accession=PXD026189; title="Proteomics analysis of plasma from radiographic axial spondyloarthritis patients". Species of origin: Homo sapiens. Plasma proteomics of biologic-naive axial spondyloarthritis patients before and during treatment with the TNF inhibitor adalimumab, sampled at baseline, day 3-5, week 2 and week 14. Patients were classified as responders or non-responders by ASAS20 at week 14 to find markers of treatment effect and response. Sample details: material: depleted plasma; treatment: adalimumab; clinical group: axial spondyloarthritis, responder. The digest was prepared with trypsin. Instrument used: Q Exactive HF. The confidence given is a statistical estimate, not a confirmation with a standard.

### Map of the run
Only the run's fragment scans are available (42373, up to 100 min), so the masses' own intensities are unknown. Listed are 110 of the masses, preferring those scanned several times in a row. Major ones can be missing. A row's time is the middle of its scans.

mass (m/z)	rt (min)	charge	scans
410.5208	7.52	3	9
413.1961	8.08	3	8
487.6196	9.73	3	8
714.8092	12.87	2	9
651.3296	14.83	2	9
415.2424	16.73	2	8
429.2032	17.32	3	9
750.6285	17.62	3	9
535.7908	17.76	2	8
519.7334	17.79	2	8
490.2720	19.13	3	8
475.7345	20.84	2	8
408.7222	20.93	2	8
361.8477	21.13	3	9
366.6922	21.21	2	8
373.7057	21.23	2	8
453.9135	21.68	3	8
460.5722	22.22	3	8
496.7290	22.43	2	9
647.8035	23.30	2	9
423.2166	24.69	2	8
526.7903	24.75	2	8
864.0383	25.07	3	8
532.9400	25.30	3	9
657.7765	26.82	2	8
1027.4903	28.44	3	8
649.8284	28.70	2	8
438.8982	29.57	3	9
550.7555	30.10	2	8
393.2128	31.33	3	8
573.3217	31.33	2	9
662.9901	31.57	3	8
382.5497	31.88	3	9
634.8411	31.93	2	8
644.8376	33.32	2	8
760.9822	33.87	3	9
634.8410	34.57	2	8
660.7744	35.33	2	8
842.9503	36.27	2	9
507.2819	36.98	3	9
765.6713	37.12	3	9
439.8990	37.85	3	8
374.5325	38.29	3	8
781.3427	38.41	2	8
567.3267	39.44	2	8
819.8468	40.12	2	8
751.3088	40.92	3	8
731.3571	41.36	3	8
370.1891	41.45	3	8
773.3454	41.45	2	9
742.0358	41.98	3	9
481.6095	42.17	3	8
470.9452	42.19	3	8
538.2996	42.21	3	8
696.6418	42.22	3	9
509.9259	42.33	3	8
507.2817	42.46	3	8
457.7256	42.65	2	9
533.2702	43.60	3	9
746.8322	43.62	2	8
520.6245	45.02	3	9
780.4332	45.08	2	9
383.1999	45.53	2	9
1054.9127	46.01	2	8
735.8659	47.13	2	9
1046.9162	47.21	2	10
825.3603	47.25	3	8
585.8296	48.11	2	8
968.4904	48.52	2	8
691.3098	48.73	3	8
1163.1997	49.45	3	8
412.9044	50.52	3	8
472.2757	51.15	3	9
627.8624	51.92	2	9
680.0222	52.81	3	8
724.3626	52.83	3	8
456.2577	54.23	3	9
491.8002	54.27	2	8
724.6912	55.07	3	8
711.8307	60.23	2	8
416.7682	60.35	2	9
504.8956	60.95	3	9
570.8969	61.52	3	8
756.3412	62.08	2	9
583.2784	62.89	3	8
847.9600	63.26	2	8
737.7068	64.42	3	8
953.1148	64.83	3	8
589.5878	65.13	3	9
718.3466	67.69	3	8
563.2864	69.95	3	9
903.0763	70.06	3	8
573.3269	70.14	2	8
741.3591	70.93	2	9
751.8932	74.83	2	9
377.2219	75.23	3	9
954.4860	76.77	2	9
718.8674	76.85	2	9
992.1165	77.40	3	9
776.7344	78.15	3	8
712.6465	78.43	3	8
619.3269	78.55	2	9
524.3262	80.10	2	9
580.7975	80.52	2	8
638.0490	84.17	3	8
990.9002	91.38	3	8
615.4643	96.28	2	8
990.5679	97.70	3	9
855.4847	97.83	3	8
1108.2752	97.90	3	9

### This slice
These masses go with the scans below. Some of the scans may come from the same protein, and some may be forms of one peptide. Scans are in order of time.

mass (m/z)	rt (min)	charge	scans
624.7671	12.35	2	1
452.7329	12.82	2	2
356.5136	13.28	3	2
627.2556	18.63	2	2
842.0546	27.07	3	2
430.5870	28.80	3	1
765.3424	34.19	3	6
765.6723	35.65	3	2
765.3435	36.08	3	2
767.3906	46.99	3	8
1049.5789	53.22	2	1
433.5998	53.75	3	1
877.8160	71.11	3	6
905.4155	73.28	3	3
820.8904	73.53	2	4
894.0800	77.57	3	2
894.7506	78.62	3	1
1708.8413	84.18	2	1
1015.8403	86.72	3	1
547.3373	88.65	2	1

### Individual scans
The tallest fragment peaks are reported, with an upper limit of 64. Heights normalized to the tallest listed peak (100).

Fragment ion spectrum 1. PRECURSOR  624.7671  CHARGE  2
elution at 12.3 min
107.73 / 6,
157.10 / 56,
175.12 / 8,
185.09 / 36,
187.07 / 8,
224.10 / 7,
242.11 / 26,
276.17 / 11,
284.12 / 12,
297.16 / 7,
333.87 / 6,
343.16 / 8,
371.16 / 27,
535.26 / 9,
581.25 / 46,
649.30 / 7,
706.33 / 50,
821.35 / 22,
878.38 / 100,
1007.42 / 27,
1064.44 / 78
Sequence: SPGEGDGNC[Carbamidomethyl]VTR, 0.99
Ions assigned: 175.12 (y(1)), 276.17 (y(2)), 535.26 (y(4)), 649.30 (y(5)), 706.33 (y(6)), 821.35 (y(7)), 878.38 (y(8)), 1007.42 (y(9)), 1064.44 (y(10)), 581.25 (y(11)²⁺), 185.09 (b(2)), 242.11 (b(3)), 371.16 (b(4)), 224.10 (b(3)-H2O), 157.10 (a(2)), 343.16 (a(4)), 187.07 (internal-GE), 284.12 (internal-PGE)

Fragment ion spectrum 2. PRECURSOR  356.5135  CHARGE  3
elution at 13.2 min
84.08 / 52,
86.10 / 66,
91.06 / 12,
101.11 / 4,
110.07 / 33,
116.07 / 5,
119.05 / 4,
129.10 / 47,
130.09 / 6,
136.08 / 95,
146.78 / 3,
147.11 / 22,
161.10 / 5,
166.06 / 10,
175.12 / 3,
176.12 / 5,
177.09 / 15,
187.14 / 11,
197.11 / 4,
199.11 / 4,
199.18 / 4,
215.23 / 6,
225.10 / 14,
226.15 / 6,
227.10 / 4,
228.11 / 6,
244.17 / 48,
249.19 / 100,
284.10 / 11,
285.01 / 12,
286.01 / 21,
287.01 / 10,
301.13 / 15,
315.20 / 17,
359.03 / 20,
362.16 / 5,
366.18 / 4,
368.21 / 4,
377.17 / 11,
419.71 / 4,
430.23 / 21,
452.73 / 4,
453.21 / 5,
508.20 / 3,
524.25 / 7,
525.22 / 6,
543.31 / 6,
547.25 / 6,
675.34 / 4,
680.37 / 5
Sequence: YHSHIDAPK, 0.99
Ions assigned: 147.11 (y(1)), 244.17 (y(2)), 315.20 (y(3)), 430.23 (y(4)), 543.31 (y(5)), 680.37 (y(6)), 452.73 (y(8)²⁺), 301.13 (b(2)), 525.22 (b(4)), 377.17 (b(6)²⁺), 129.10 (y(1)-H2O), 130.09 (y(1)-NH3), 226.15 (y(2)-H2O), 197.11 (internal-HS-CO), 225.10 (internal-HS), 362.16 (internal-HSH), 366.18 (internal-HID), 453.21 (internal-SHID), 84.08 (imm K-NH3), 86.10 (imm L/I), 101.11 (imm K), 110.07 (imm H), 136.08 (imm Y)

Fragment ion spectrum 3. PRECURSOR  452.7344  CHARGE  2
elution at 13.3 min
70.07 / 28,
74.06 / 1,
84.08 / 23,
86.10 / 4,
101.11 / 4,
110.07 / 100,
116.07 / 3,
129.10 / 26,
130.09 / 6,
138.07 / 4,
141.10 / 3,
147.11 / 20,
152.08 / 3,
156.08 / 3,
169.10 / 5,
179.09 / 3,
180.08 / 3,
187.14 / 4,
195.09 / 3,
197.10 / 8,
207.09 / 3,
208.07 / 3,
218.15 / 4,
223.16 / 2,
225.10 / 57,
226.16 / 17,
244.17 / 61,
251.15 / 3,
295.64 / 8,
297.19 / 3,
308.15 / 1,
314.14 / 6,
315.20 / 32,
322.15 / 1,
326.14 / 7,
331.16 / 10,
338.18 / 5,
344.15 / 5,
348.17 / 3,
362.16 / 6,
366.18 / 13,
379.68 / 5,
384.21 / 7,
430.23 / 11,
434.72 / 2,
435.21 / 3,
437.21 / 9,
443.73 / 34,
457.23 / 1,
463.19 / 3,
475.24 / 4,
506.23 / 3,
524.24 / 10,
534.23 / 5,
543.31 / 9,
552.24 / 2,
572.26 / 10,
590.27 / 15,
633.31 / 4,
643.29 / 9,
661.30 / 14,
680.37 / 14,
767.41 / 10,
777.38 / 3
Relative to scan 2, the neutral mass is about 163.06 Da lighter. Recurring here: that scan's y(1), y(2), y(3), y(4), y(5) and y(6). Shifted by that mass, divided by the ion's charge: that scan's b(4) to 362.16 (b(3) here), b(6)²⁺ to 295.64 (b(5)²⁺ here).
Sequence: HSHIDAPK, 0.99
Ions assigned: 147.11 (y(1)), 244.17 (y(2)), 315.20 (y(3)), 430.23 (y(4)), 543.31 (y(5)), 680.37 (y(6)), 767.41 (y(7)), 384.21 (y(7)²⁺), 225.10 (b(2)), 362.16 (b(3)), 475.24 (b(4)), 590.27 (b(5)), 295.64 (b(5)²⁺), 661.30 (b(6)), 331.16 (b(6)²⁺), 379.68 (b(7)²⁺), 129.10 (y(1)-H2O), 130.09 (y(1)-NH3), 226.16 (y(2)-H2O), 297.19 (y(3)-H2O), 207.09 (b(2)-H2O), 344.15 (b(3)-H2O), 457.23 (b(4)-H2O), 572.26 (b(5)-H2O), 643.29 (b(6)-H2O), 322.15 (b(6)-H2O²⁺), 197.10 (a(2)), 633.31 (a(6)), 443.73 (p-H2O²⁺), 141.10 (internal-AP-CO), 169.10 (internal-AP), 223.16 (internal-HI-CO), 251.15 (internal-HI), 338.18 (internal-SHI), 366.18 (internal-HID), 437.21 (internal-HIDA), 70.07 (imm P), 84.08 (imm K-NH3), 86.10 (imm L/I), 101.11 (imm K), 110.07 (imm H)

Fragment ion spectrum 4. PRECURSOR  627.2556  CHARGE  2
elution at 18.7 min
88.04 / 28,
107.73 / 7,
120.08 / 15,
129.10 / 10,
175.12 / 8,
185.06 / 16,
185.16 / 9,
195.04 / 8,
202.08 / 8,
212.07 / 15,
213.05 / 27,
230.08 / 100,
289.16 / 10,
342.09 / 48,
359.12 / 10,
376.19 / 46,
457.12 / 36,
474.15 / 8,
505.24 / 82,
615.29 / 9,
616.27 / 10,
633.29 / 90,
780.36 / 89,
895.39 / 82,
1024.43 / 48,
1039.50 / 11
Sequence: DNEDFQESNR, 0.99
Ions assigned: 175.12 (y(1)), 289.16 (y(2)), 376.19 (y(3)), 505.24 (y(4)), 633.29 (y(5)), 780.36 (y(6)), 895.39 (y(7)), 1024.43 (y(8)), 230.08 (b(2)), 359.12 (b(3)), 474.15 (b(4)), 615.29 (y(5)-H2O), 616.27 (y(5)-NH3), 212.07 (b(2)-H2O), 213.05 (b(2)-NH3), 342.09 (b(3)-NH3), 457.12 (b(4)-NH3), 88.04 (a(1)), 202.08 (a(2)), 120.08 (imm F)

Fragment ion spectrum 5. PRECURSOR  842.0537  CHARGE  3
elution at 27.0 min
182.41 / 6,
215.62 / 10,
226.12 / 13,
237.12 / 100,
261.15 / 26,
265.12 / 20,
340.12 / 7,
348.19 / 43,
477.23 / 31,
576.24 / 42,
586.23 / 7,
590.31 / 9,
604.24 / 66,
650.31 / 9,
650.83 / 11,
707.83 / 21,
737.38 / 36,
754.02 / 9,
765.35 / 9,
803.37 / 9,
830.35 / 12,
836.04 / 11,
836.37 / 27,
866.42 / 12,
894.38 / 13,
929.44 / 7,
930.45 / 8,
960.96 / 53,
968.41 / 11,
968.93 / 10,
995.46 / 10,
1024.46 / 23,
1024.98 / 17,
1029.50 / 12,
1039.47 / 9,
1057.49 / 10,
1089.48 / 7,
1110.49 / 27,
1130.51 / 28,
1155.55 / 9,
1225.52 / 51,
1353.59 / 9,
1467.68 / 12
Sequence: TYSDHPEKVNKDDEEFIESNK, 0.99
Ions assigned: 261.15 (y(2)), 348.19 (y(3)), 477.23 (y(4)), 590.31 (y(5)), 737.38 (y(6)), 866.42 (y(7)), 995.46 (y(8)), 1110.49 (y(9)), 1225.52 (y(10)), 1353.59 (y(11)), 1467.68 (y(12)), 960.96 (y(16)²⁺), 1029.50 (y(17)²⁺), 1130.51 (y(19)²⁺), 265.12 (b(2)), 604.24 (b(5)), 1057.49 (b(9)), 650.31 (b(11)²⁺), 707.83 (b(12)²⁺), 765.35 (b(13)²⁺), 894.38 (b(15)²⁺), 1024.46 (b(17)²⁺), 586.23 (b(5)-H2O), 1039.47 (b(9)-H2O), 237.12 (a(2)), 576.24 (a(5)), 836.04 (p-H2O³⁺), 836.37 (p-NH3³⁺), 340.12 (internal-SDH)

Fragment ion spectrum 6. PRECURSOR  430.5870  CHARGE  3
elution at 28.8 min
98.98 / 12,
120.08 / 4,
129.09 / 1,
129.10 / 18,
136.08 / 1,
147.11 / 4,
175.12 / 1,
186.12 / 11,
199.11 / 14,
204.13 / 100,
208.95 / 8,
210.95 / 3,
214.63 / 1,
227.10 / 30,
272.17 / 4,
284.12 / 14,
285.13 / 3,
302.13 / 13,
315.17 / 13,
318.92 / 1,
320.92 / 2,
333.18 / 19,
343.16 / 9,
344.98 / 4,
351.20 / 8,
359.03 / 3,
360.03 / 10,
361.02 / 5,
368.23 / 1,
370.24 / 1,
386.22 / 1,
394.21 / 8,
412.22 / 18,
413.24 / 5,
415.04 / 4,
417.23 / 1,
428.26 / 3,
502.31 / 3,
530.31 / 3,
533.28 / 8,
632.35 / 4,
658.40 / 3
Sequence: RPYLKVFNPR, 0.90
Ions assigned: 175.12 (y(1)), 272.17 (y(2)), 386.22 (y(3)), 533.28 (y(4)), 632.35 (y(5)), 417.23 (b(3)), 530.31 (b(4)), 658.40 (b(5)), 370.24 (b(6)-H2O²⁺), 502.31 (a(4)), 120.08 (imm F), 136.08 (imm Y)

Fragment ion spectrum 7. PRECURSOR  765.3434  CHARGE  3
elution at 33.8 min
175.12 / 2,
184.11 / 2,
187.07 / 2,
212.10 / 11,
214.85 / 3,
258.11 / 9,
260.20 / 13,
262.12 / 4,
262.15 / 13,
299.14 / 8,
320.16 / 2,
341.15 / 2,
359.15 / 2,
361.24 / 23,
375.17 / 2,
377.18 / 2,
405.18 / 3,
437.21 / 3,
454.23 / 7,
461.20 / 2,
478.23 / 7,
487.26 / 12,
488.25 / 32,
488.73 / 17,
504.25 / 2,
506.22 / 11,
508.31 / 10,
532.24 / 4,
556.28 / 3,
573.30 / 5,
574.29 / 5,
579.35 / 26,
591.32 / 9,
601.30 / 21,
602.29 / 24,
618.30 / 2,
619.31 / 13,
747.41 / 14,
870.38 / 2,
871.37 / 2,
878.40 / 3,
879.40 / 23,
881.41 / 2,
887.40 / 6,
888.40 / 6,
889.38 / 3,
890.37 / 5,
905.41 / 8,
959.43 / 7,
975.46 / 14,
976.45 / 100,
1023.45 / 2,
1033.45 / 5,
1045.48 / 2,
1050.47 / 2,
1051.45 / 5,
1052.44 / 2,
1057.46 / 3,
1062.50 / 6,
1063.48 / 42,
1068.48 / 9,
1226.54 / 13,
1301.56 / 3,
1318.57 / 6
Sequence: FNKNNEGTYYSPNYNPQ[Deamidated]SR, 0.70; else FNKNNEGTYYSPNYN[Deamidated]PQSR, 0.25
Ions assigned (first sequence): 175.12 (y(1)), 262.15 (y(2)), 488.25 (y(4)), 602.29 (y(5)), 879.40 (y(7)), 976.45 (y(8)), 488.73 (y(8)²⁺), 1063.48 (y(9)), 532.24 (y(9)²⁺), 1226.54 (y(10)), 262.12 (b(2)), 504.25 (b(4)), 618.30 (b(5)), 905.41 (b(8)), 1068.48 (b(9)), 1318.57 (b(11)), 959.43 (y(8)-NH3), 1045.48 (y(9)-H2O), 887.40 (b(8)-H2O), 1050.47 (b(9)-H2O), 1051.45 (b(9)-NH3), 184.11 (internal-PN-CO), 187.07 (internal-EG), 212.10 (internal-PN), 299.14 (internal-SPN), 341.15 (internal-NPQ[Deamidated]), 375.17 (internal-PNY)

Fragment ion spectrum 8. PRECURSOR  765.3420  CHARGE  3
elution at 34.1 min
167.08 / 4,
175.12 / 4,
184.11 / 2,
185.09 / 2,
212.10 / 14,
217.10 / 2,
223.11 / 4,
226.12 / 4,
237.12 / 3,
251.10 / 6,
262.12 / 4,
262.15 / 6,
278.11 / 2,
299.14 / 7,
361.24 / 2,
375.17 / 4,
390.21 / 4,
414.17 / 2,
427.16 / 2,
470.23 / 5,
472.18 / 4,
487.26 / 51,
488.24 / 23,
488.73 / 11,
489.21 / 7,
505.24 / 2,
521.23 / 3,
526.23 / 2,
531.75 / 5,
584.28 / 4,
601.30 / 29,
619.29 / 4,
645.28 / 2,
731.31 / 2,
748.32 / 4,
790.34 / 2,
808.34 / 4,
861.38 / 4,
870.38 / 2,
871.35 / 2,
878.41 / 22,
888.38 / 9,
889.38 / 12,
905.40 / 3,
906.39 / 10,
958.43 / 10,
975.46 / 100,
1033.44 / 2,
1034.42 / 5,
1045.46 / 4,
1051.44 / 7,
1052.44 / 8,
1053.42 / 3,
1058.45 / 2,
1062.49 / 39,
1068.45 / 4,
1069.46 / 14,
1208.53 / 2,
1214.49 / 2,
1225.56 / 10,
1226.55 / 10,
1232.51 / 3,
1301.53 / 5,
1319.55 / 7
Sequence: FNKN[Deamidated]NEGTYYSPNYNPQSR, 0.85; else FNKNN[Deamidated]EGTYYSPNYNPQSR, 0.05; else FN[Deamidated]KNNEGTYYSPNYNPQSR, 0.05
Ions assigned (first sequence): 175.12 (y(1)), 262.15 (y(2)), 487.26 (y(4)), 601.30 (y(5)), 878.41 (y(7)), 975.46 (y(8)), 488.24 (y(8)²⁺), 1062.49 (y(9)), 531.75 (y(9)²⁺), 1225.56 (y(10)), 262.12 (b(2)), 390.21 (b(3)), 505.24 (b(4)), 619.29 (b(5)), 748.32 (b(6)), 906.39 (b(8)), 1069.46 (b(9)), 1319.55 (b(11)), 470.23 (y(4)-NH3), 584.28 (y(5)-NH3), 861.38 (y(7)-NH3), 958.43 (y(8)-NH3), 1045.46 (y(9)-NH3), 1208.53 (y(10)-NH3), 888.38 (b(8)-H2O), 1051.44 (b(9)-H2O), 526.23 (b(9)-H2O²⁺), 1301.53 (b(11)-H2O), 167.08 (internal-SP-H2O), 184.11 (internal-PN-CO), 185.09 (internal-SP), 212.10 (internal-PN), 223.11 (internal-YS-CO), 226.12 (internal-PQ), 251.10 (internal-YS), 278.11 (internal-NY), 375.17 (internal-PNY), 489.21 (internal-PNYN), 1052.44 (b(9)-H2O 13C), 1226.55 (y(10) 13C)

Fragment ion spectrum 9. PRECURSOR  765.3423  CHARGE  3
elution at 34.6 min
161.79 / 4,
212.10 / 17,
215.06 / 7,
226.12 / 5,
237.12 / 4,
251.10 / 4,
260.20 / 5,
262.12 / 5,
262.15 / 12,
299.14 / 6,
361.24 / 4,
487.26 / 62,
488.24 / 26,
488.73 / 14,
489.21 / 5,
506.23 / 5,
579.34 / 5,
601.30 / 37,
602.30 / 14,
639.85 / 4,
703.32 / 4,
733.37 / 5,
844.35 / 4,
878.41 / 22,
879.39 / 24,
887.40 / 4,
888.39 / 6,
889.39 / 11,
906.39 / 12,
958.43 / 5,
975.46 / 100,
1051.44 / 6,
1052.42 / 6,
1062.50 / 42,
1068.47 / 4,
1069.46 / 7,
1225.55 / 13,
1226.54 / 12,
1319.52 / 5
Sequence: FNKN[Deamidated]NEGTYYSPNYNPQSR, 0.20; else FNKNN[Deamidated]EGTYYSPNYNPQSR, 0.20; else something unlisted, 0.60
Ions assigned (first sequence): 262.15 (y(2)), 487.26 (y(4)), 601.30 (y(5)), 878.41 (y(7)), 975.46 (y(8)), 488.24 (y(8)²⁺), 1062.50 (y(9)), 1225.55 (y(10)), 262.12 (b(2)), 906.39 (b(8)), 1069.46 (b(9)), 958.43 (y(8)-NH3), 888.39 (b(8)-H2O), 1051.44 (b(9)-H2O), 1052.42 (b(9)-NH3), 212.10 (internal-PN), 226.12 (internal-PQ), 251.10 (internal-YS)

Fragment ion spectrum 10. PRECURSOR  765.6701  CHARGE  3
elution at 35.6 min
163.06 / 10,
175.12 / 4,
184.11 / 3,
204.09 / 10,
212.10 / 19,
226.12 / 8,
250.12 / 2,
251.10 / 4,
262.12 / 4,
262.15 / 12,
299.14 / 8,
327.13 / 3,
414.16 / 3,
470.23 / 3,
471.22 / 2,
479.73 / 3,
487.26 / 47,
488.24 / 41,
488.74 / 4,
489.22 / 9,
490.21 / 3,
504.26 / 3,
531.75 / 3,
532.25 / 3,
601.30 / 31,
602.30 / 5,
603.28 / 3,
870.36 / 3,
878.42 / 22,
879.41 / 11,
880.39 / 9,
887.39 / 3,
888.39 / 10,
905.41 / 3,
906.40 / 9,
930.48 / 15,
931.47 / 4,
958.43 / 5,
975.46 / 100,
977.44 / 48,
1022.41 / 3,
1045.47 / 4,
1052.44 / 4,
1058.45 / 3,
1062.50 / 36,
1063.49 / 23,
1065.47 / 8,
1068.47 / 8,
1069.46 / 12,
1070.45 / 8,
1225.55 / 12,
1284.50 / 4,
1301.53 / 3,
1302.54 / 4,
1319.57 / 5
Sequence: FNKNN[Deamidated]EGTYYSPNYNPQSR picked at isotope +1, 0.70; else FNKN[Deamidated]NEGTYYSPNYNPQSR picked at isotope +1, 0.05; else something unlisted, 0.25
Ions assigned (first sequence): 175.12 (y(1)), 262.15 (y(2)), 487.26 (y(4)), 601.30 (y(5)), 878.42 (y(7)), 975.46 (y(8)), 488.24 (y(8)²⁺), 1062.50 (y(9)), 531.75 (y(9)²⁺), 1225.55 (y(10)), 262.12 (b(2)), 504.26 (b(4)), 906.40 (b(8)), 1069.46 (b(9)), 1319.57 (b(11)), 470.23 (y(4)-NH3), 958.43 (y(8)-NH3), 479.73 (y(8)-NH3²⁺), 1045.47 (y(9)-NH3), 1065.47 (y(18)-NH3²⁺), 888.39 (b(8)-H2O), 1052.44 (b(9)-NH3), 1301.53 (b(11)-H2O), 1302.54 (b(11)-NH3), 184.11 (internal-PN-CO), 212.10 (internal-PN), 226.12 (internal-PQ), 251.10 (internal-YS), 299.14 (internal-SPN), 327.13 (internal-YY), 414.16 (internal-YYS), 532.25 (y(9)²⁺ 13C)

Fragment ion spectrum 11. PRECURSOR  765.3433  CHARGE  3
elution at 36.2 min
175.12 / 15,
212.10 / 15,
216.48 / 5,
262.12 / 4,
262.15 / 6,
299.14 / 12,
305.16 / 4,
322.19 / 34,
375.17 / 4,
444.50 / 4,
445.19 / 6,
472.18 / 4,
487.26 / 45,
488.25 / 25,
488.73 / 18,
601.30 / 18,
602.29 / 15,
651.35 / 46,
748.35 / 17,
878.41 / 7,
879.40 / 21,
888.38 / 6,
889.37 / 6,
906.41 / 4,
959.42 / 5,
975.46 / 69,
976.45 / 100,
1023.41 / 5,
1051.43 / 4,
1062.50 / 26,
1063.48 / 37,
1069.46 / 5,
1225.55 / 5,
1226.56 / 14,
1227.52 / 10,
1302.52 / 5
Sequence: FNKNNEGTYYSPNYN[Deamidated]PQSR, 0.25; else FNKNNEGTYYSPNYNPQ[Deamidated]SR, 0.05; else something unlisted, 0.70
Ions assigned (first sequence): 175.12 (y(1)), 262.15 (y(2)), 487.26 (y(4)), 602.29 (y(5)), 879.40 (y(7)), 976.45 (y(8)), 488.73 (y(8)²⁺), 1063.48 (y(9)), 1226.56 (y(10)), 262.12 (b(2)), 959.42 (y(8)-NH3), 888.38 (b(8)-NH3), 1051.43 (b(9)-NH3), 212.10 (internal-PN), 299.14 (internal-SPN), 375.17 (internal-PNY)

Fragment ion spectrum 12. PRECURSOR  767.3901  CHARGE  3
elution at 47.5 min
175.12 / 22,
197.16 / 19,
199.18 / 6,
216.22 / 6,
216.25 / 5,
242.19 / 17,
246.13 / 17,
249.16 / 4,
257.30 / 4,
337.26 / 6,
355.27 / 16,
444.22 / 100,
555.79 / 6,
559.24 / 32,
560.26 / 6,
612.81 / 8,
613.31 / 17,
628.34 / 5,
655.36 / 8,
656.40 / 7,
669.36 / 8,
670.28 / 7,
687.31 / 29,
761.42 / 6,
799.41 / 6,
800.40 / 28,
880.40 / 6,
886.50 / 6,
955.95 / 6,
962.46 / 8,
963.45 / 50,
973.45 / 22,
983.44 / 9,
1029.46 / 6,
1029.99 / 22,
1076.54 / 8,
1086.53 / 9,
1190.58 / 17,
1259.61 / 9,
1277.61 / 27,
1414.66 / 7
Sequence: KLISVDTEHSNIYLQN[Deamidated]GPDR, 0.99
Ions assigned: 175.12 (y(1)), 444.22 (y(4)), 559.24 (y(5)), 687.31 (y(6)), 800.40 (y(7)), 963.45 (y(8)), 1076.54 (y(9)), 1190.58 (y(10)), 1277.61 (y(11)), 1414.66 (y(12)), 880.40 (y(15)²⁺), 973.45 (y(17)²⁺), 1029.99 (y(18)²⁺), 1086.53 (y(19)²⁺), 242.19 (b(2)), 355.27 (b(3)), 656.40 (b(6)), 886.50 (b(8)), 555.79 (b(10)²⁺), 612.81 (b(11)²⁺), 669.36 (b(12)²⁺), 670.28 (y(6)-NH3), 1259.61 (y(11)-H2O), 337.26 (b(3)-H2O)

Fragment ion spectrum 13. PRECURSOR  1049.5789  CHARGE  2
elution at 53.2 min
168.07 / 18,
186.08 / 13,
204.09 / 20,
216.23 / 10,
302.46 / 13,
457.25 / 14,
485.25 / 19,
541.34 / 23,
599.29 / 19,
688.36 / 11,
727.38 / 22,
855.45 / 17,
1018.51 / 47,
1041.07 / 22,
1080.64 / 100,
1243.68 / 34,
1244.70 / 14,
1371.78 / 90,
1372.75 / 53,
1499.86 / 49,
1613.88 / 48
Sequence: VTFHNKGAYPLSIEPIGVR, 0.90
Ions assigned: 541.34 (y(5)), 1080.64 (y(10)), 1243.68 (y(11)), 1371.78 (y(13)), 1499.86 (y(14)), 1613.88 (y(15)), 485.25 (b(4)), 599.29 (b(5)), 727.38 (b(6)), 855.45 (b(8)), 1018.51 (b(9)), 457.25 (a(4)), 1041.07 (p-NH3²⁺)

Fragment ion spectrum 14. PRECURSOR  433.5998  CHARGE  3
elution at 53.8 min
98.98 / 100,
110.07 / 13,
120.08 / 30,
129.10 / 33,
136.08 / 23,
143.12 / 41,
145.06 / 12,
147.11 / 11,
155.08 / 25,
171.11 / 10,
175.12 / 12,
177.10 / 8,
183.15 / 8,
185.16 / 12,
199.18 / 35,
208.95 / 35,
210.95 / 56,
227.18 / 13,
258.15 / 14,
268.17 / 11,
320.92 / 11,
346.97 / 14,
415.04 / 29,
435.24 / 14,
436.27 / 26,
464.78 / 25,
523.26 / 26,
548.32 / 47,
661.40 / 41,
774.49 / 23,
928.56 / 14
Sequence: SGLIGPLIIC[Carbamidomethyl]KK, 0.50; else SGLIGPLLIC[Carbamidomethyl]KK, 0.50
Ions assigned (first sequence): 147.11 (y(1)), 435.24 (y(3)), 548.32 (y(4)), 661.40 (y(5)), 774.49 (y(6)), 436.27 (y(7)²⁺), 928.56 (y(8)), 464.78 (y(8)²⁺), 145.06 (b(2)), 258.15 (b(3)), 129.10 (y(1)-H2O), 268.17 (internal-IGP)

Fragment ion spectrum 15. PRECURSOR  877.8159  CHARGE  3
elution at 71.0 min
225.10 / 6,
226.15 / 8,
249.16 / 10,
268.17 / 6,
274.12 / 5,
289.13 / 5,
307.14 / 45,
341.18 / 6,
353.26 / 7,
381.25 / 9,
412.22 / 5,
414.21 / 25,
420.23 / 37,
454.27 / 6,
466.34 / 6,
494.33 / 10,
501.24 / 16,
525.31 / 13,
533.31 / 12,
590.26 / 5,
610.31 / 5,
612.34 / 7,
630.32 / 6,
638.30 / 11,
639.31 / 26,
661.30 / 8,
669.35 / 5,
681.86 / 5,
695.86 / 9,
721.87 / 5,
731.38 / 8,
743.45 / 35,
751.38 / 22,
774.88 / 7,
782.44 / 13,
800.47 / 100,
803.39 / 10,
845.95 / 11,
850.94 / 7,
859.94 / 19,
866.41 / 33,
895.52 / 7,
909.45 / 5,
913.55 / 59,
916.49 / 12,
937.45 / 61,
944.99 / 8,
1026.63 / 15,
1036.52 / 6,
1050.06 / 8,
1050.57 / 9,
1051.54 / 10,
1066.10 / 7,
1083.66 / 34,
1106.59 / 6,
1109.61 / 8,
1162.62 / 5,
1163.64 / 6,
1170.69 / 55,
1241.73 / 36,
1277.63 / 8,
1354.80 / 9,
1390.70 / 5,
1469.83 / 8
Sequence: IYHSHIDAPKDIASGLIGPLIIC[Carbamidomethyl]K, 0.99
Ions assigned: 307.14 (y(2)), 420.23 (y(3)), 533.31 (y(4)), 743.45 (y(6)), 800.47 (y(7)), 913.55 (y(8)), 1026.63 (y(9)), 1083.66 (y(10)), 1170.69 (y(11)), 1241.73 (y(12)), 1354.80 (y(13)), 1469.83 (y(14)), 1066.10 (y(20)²⁺), 1109.61 (y(21)²⁺), 414.21 (b(3)), 501.24 (b(4)), 638.30 (b(5)), 751.38 (b(6)), 866.41 (b(7)), 937.45 (b(8)), 1277.63 (b(11)), 639.31 (b(11)²⁺), 1390.70 (b(12)), 695.86 (b(12)²⁺), 731.38 (b(13)²⁺), 774.88 (b(14)²⁺), 803.39 (b(15)²⁺), 859.94 (b(16)²⁺), 916.49 (b(17)²⁺), 944.99 (b(18)²⁺), 1050.06 (b(20)²⁺), 289.13 (y(2)-H2O), 630.32 (b(11)-H2O²⁺), 850.94 (b(16)-H2O²⁺), 249.16 (a(2)), 610.31 (a(5)), 909.45 (a(8)), 225.10 (internal-HS), 226.15 (internal-PK), 268.17 (internal-IGP), 274.12 (internal-IC[Carbamidomethyl]), 341.18 (internal-PKD), 381.25 (internal-LIGP), 412.22 (internal-DAPK), 454.27 (internal-PKDI)

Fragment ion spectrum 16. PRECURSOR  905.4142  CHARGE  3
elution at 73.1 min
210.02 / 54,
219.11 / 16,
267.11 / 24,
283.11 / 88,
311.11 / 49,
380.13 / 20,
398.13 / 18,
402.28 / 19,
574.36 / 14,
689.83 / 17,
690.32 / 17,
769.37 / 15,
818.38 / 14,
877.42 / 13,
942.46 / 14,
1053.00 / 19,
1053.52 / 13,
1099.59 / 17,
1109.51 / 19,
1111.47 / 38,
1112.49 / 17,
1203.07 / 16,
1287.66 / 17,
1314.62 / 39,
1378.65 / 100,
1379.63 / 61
Sequence: M[Oxidation]YSVNGYTFGSLPGLSM[Oxidation]C[Carbamidomethyl]AEDRVK, 0.90
Ions assigned: 402.28 (y(3)), 877.42 (y(7)), 1378.65 (y(12)), 689.83 (y(12)²⁺), 818.38 (y(15)²⁺), 942.46 (y(17)²⁺), 1109.51 (y(20)²⁺), 311.11 (b(2)), 398.13 (b(3)), 380.13 (b(3)-H2O), 283.11 (a(2)), 690.32 (y(12)²⁺ 13C)

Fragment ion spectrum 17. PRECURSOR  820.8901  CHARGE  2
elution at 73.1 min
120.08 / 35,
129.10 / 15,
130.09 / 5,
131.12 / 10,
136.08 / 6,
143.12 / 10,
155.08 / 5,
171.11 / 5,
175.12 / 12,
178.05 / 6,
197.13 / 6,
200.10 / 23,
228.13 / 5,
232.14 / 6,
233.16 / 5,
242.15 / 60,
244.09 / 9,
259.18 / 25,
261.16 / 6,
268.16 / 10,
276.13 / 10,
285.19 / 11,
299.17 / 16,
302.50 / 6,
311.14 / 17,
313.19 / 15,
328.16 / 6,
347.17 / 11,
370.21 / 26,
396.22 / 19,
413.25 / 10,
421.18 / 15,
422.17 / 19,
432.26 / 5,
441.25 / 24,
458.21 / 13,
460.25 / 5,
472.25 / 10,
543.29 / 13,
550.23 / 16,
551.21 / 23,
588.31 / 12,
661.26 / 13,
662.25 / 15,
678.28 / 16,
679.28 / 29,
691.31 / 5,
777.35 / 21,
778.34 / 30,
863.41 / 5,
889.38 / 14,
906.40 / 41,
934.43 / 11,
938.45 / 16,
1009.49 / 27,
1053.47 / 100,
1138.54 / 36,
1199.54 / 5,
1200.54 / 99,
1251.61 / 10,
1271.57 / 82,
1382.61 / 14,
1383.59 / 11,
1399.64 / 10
Sequence: AGLQAFFQVQ[Deamidated]EC[Carbamidomethyl]NK, 0.65; else AGLQAFFQ[Deamidated]VQEC[Carbamidomethyl]NK, 0.10; else AGLQAFFQVQEC[Carbamidomethyl]N[Deamidated]K, 0.10
Ions assigned (first sequence): 261.16 (y(2)), 421.18 (y(3)), 550.23 (y(4)), 778.34 (y(6)), 906.40 (y(7)), 1053.47 (y(8)), 1200.54 (y(9)), 1271.57 (y(10)), 1399.64 (y(11)), 242.15 (b(3)), 370.21 (b(4)), 441.25 (b(5)), 588.31 (b(6)), 129.10 (y(1)-H2O), 130.09 (y(1)-NH3), 661.26 (y(5)-H2O), 662.25 (y(5)-NH3), 889.38 (y(7)-NH3), 1382.61 (y(11)-NH3), 691.31 (y(11)-H2O²⁺), 413.25 (a(5)), 143.12 (internal-GL-CO), 171.11 (internal-GL), 200.10 (internal-QA), 228.13 (internal-QV), 276.13 (internal-FQ), 299.17 (internal-GLQ), 313.19 (internal-LQA), 347.17 (internal-QAF), 460.25 (internal-LQAF), 120.08 (imm F)

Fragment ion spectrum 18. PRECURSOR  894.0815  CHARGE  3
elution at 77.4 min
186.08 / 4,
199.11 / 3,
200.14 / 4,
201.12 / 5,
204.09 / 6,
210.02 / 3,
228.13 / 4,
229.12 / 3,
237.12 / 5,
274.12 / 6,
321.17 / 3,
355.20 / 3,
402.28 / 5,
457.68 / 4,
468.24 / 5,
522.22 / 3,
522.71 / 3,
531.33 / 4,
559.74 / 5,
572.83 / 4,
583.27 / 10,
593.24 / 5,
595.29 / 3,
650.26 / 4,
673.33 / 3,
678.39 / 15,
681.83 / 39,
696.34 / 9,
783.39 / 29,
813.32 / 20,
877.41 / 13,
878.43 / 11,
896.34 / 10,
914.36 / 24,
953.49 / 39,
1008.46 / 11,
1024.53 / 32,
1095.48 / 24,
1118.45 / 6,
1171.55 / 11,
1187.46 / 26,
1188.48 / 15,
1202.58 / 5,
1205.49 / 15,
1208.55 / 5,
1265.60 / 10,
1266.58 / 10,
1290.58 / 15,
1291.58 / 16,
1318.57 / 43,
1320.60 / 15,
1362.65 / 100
Sequence: M[Oxidation]YS[Dehydrated]VNGYTFGSLPGLSMC[Carbamidomethyl]AEDRVK, 0.80; else something unlisted, 0.20
Ions assigned: 402.28 (y(3)), 877.41 (y(7)), 1008.46 (y(8)), 1095.48 (y(9)), 1208.55 (y(10)), 1265.60 (y(11)), 1362.65 (y(12)), 681.83 (y(12)²⁺), 593.24 (b(5)), 650.26 (b(6)), 813.32 (b(7)), 914.36 (b(8)), 1118.45 (b(10)), 1205.49 (b(11)), 1318.57 (b(12)), 896.34 (b(8)-H2O), 1187.46 (b(11)-H2O), 1188.48 (b(11)-NH3), 1290.58 (a(12)), 201.12 (internal-SL), 355.20 (internal-GSLP), 1291.58 (a(12) 13C)

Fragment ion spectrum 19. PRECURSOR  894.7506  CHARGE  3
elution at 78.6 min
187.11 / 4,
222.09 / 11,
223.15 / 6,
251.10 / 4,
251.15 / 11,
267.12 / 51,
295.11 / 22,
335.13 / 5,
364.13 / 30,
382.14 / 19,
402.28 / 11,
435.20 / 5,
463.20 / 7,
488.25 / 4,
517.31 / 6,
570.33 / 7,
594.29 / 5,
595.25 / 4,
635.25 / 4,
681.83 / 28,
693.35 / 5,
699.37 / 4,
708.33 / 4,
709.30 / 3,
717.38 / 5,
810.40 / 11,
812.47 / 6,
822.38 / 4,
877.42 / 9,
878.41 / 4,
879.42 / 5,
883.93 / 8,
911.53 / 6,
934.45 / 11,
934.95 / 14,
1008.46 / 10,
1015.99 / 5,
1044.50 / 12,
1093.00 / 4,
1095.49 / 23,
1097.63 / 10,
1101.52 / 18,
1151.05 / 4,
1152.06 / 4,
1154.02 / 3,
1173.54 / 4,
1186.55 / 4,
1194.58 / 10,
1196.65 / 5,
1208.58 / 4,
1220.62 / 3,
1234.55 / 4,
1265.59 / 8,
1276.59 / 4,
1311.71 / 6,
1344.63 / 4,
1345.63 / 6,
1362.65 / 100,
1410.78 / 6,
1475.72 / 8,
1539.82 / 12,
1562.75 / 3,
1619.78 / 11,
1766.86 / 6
Sequence: MYSVNGYTFGSLPGLSMC[Carbamidomethyl]AEDRVK, 0.99
Ions assigned: 402.28 (y(3)), 517.31 (y(4)), 717.38 (y(6)), 877.42 (y(7)), 1008.46 (y(8)), 1095.49 (y(9)), 1208.58 (y(10)), 1265.59 (y(11)), 1362.65 (y(12)), 681.83 (y(12)²⁺), 1475.72 (y(13)), 1562.75 (y(14)), 1619.78 (y(15)), 810.40 (y(15)²⁺), 1766.86 (y(16)), 883.93 (y(16)²⁺), 934.45 (y(17)²⁺), 1015.99 (y(18)²⁺), 1044.50 (y(19)²⁺), 1101.52 (y(20)²⁺), 1151.05 (y(21)²⁺), 1194.58 (y(22)²⁺), 295.11 (b(2)), 382.14 (b(3)), 595.25 (b(5)), 699.37 (y(6)-H2O), 1344.63 (y(12)-H2O), 1345.63 (y(12)-NH3), 1093.00 (y(20)-NH3²⁺), 364.13 (b(3)-H2O), 463.20 (b(4)-H2O), 635.25 (b(6)-NH3), 267.12 (a(2)), 187.11 (internal-SV), 251.10 (internal-YS), 335.13 (internal-NGY), 934.95 (y(17)²⁺ 13C)

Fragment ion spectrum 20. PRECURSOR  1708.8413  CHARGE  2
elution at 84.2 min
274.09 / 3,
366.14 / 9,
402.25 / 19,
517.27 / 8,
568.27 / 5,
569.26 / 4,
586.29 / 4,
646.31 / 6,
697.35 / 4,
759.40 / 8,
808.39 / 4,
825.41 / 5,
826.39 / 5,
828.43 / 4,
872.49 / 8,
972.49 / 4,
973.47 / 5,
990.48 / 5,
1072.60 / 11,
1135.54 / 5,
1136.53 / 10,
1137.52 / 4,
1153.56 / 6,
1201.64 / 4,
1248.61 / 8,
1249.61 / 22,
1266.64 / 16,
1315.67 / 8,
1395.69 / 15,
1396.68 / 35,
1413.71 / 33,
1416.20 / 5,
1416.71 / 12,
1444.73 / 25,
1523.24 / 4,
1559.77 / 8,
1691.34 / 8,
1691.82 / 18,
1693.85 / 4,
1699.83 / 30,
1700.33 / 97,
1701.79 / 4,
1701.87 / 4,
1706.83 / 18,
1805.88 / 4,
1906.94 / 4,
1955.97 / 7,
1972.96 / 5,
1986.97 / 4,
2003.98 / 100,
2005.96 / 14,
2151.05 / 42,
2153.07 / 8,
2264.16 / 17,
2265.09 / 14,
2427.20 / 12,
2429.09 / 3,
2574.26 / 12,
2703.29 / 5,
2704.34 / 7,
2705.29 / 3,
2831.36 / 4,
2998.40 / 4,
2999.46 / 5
Sequence: QKDVDKEFYLFPTVFDENESLLLEDNIR, 0.99
Ions assigned: 402.25 (y(3)), 517.27 (y(4)), 646.31 (y(5)), 759.40 (y(6)), 872.49 (y(7)), 1072.60 (y(9)), 1201.64 (y(10)), 1315.67 (y(11)), 1444.73 (y(12)), 1559.77 (y(13)), 1706.83 (y(14)), 1805.88 (y(15)), 1906.94 (y(16)), 2003.98 (y(17)), 2151.05 (y(18)), 2264.16 (y(19)), 2427.20 (y(20)), 2574.26 (y(21)), 2703.29 (y(22)), 2831.36 (y(23)), 1416.20 (y(23)²⁺), 1523.24 (y(25)²⁺), 586.29 (b(5)), 990.48 (b(8)), 1153.56 (b(9)), 1266.64 (b(10)), 1413.71 (b(11)), 1972.96 (b(16)), 1986.97 (y(17)-NH3), 568.27 (b(5)-H2O), 569.26 (b(5)-NH3), 697.35 (b(6)-NH3), 825.41 (b(7)-H2O), 826.39 (b(7)-NH3), 972.49 (b(8)-H2O), 973.47 (b(8)-NH3), 1135.54 (b(9)-H2O), 1136.53 (b(9)-NH3), 1248.61 (b(10)-H2O), 1249.61 (b(10)-NH3), 1395.69 (b(11)-H2O), 1396.68 (b(11)-NH3), 1693.85 (b(14)-NH3), 1955.97 (b(16)-NH3), 2998.40 (b(25)-NH3), 1699.83 (p-H2O²⁺), 1700.33 (p-NH3²⁺), 1416.71 (y(23)²⁺ 13C)

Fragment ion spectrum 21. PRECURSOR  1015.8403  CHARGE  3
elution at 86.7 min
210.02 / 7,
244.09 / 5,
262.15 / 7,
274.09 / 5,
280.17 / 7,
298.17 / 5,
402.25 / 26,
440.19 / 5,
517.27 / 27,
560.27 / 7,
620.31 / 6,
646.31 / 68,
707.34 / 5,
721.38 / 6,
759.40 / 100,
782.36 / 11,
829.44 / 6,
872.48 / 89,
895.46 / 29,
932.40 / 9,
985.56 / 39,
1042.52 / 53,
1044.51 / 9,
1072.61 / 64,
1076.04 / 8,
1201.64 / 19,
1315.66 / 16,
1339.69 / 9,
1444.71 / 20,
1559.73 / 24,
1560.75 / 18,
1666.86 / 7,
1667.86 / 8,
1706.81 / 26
Relative to scan 20, the neutral mass is about 371.17 Da lighter. The peaks in common include scan 20's y(4), y(5), y(6), y(7), y(9), y(10), y(12) and y(14). Moved by the same mass: that scan's b(10) to 895.46 (b(7) here), b(11) to 1042.52 (b(8) here).
Sequence: VDKEFYLFPTVFDENESLLLEDNIR, 0.99
Ions assigned: 402.25 (y(3)), 517.27 (y(4)), 646.31 (y(5)), 759.40 (y(6)), 872.48 (y(7)), 985.56 (y(8)), 1072.61 (y(9)), 1201.64 (y(10)), 1444.71 (y(12)), 1559.73 (y(13)), 1706.81 (y(14)), 1076.04 (y(18)²⁺), 782.36 (b(6)), 895.46 (b(7)), 1042.52 (b(8)), 1339.69 (b(11)), 244.09 (internal-EN), 280.17 (internal-PTV-H2O), 298.17 (internal-PTV), 560.27 (internal-PTVFD)

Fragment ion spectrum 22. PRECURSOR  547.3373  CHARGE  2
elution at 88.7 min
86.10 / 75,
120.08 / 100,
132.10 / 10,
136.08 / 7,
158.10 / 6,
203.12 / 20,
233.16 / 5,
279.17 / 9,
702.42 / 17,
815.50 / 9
Sequence: KLEFALLFL, 0.75; else something unlisted, 0.25
Ions assigned: 132.10 (y(1)), 279.17 (y(2)), 702.42 (b(6)), 815.50 (b(7)), 86.10 (imm L/I), 120.08 (imm F)

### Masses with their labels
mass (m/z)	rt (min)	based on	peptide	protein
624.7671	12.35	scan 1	SPGEGDGNC[Carbamidomethyl]VTR	CP
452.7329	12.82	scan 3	HSHIDAPK	CP (or a close relative)
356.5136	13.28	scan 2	YHSHIDAPK	CP (or a close relative)
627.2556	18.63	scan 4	DNEDFQESNR	CP
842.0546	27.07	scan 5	TYSDHPEKVNKDDEEFIESNK	CP
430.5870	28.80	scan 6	RPYLKVFNPR	CP
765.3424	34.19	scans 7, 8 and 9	FNKN[Deamidated]NEGTYYSPNYNPQSR (site uncertain)	CP
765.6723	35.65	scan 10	FNKNN[Deamidated]EGTYYSPNYNPQSR picked at isotope +1 (uncertain)	CP, if the peptide is right
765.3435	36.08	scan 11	FNKNNEGTYYSPNYN[Deamidated]PQSR (only a guess)	CP, if the peptide is right
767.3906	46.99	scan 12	KLISVDTEHSNIYLQN[Deamidated]GPDR	CP
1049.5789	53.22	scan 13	VTFHNKGAYPLSIEPIGVR	CP
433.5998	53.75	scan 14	SGLIGPLIIC[Carbamidomethyl]KK (I or L uncertain)	CP (or a close relative)
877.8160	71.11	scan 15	IYHSHIDAPKDIASGLIGPLIIC[Carbamidomethyl]K	CP
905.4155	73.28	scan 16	M[Oxidation]YSVNGYTFGSLPGLSM[Oxidation]C[Carbamidomethyl]AEDRVK	CP
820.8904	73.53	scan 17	AGLQAFFQVQ[Deamidated]EC[Carbamidomethyl]NK (site uncertain)	CP
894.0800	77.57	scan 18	M[Oxidation]YS[Dehydrated]VNGYTFGSLPGLSMC[Carbamidomethyl]AEDRVK (uncertain)	CP, if the peptide is right
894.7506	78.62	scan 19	MYSVNGYTFGSLPGLSMC[Carbamidomethyl]AEDRVK	CP
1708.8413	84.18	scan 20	QKDVDKEFYLFPTVFDENESLLLEDNIR	CP
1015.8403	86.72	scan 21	VDKEFYLFPTVFDENESLLLEDNIR	CP
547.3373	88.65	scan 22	KLEFALLFL (uncertain)	CP, if the peptide is right

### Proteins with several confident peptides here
- Scans 1, 2, 3, 4, 5, 6, 7, 8, 12, 13, 14, 15, 16, 17, 19, 20 and 21: 15 peptides of Ceruloplasmin (CP, P00450). These scans cover residues 43-62, 166-202, 249-282, 346-359, 463-500, 571-598, 902-911 and 937-957 of its 1065 residues. 3 of the peptides could also come from a close relative. Scans 9, 10, 11, 18 and 22 may belong here too.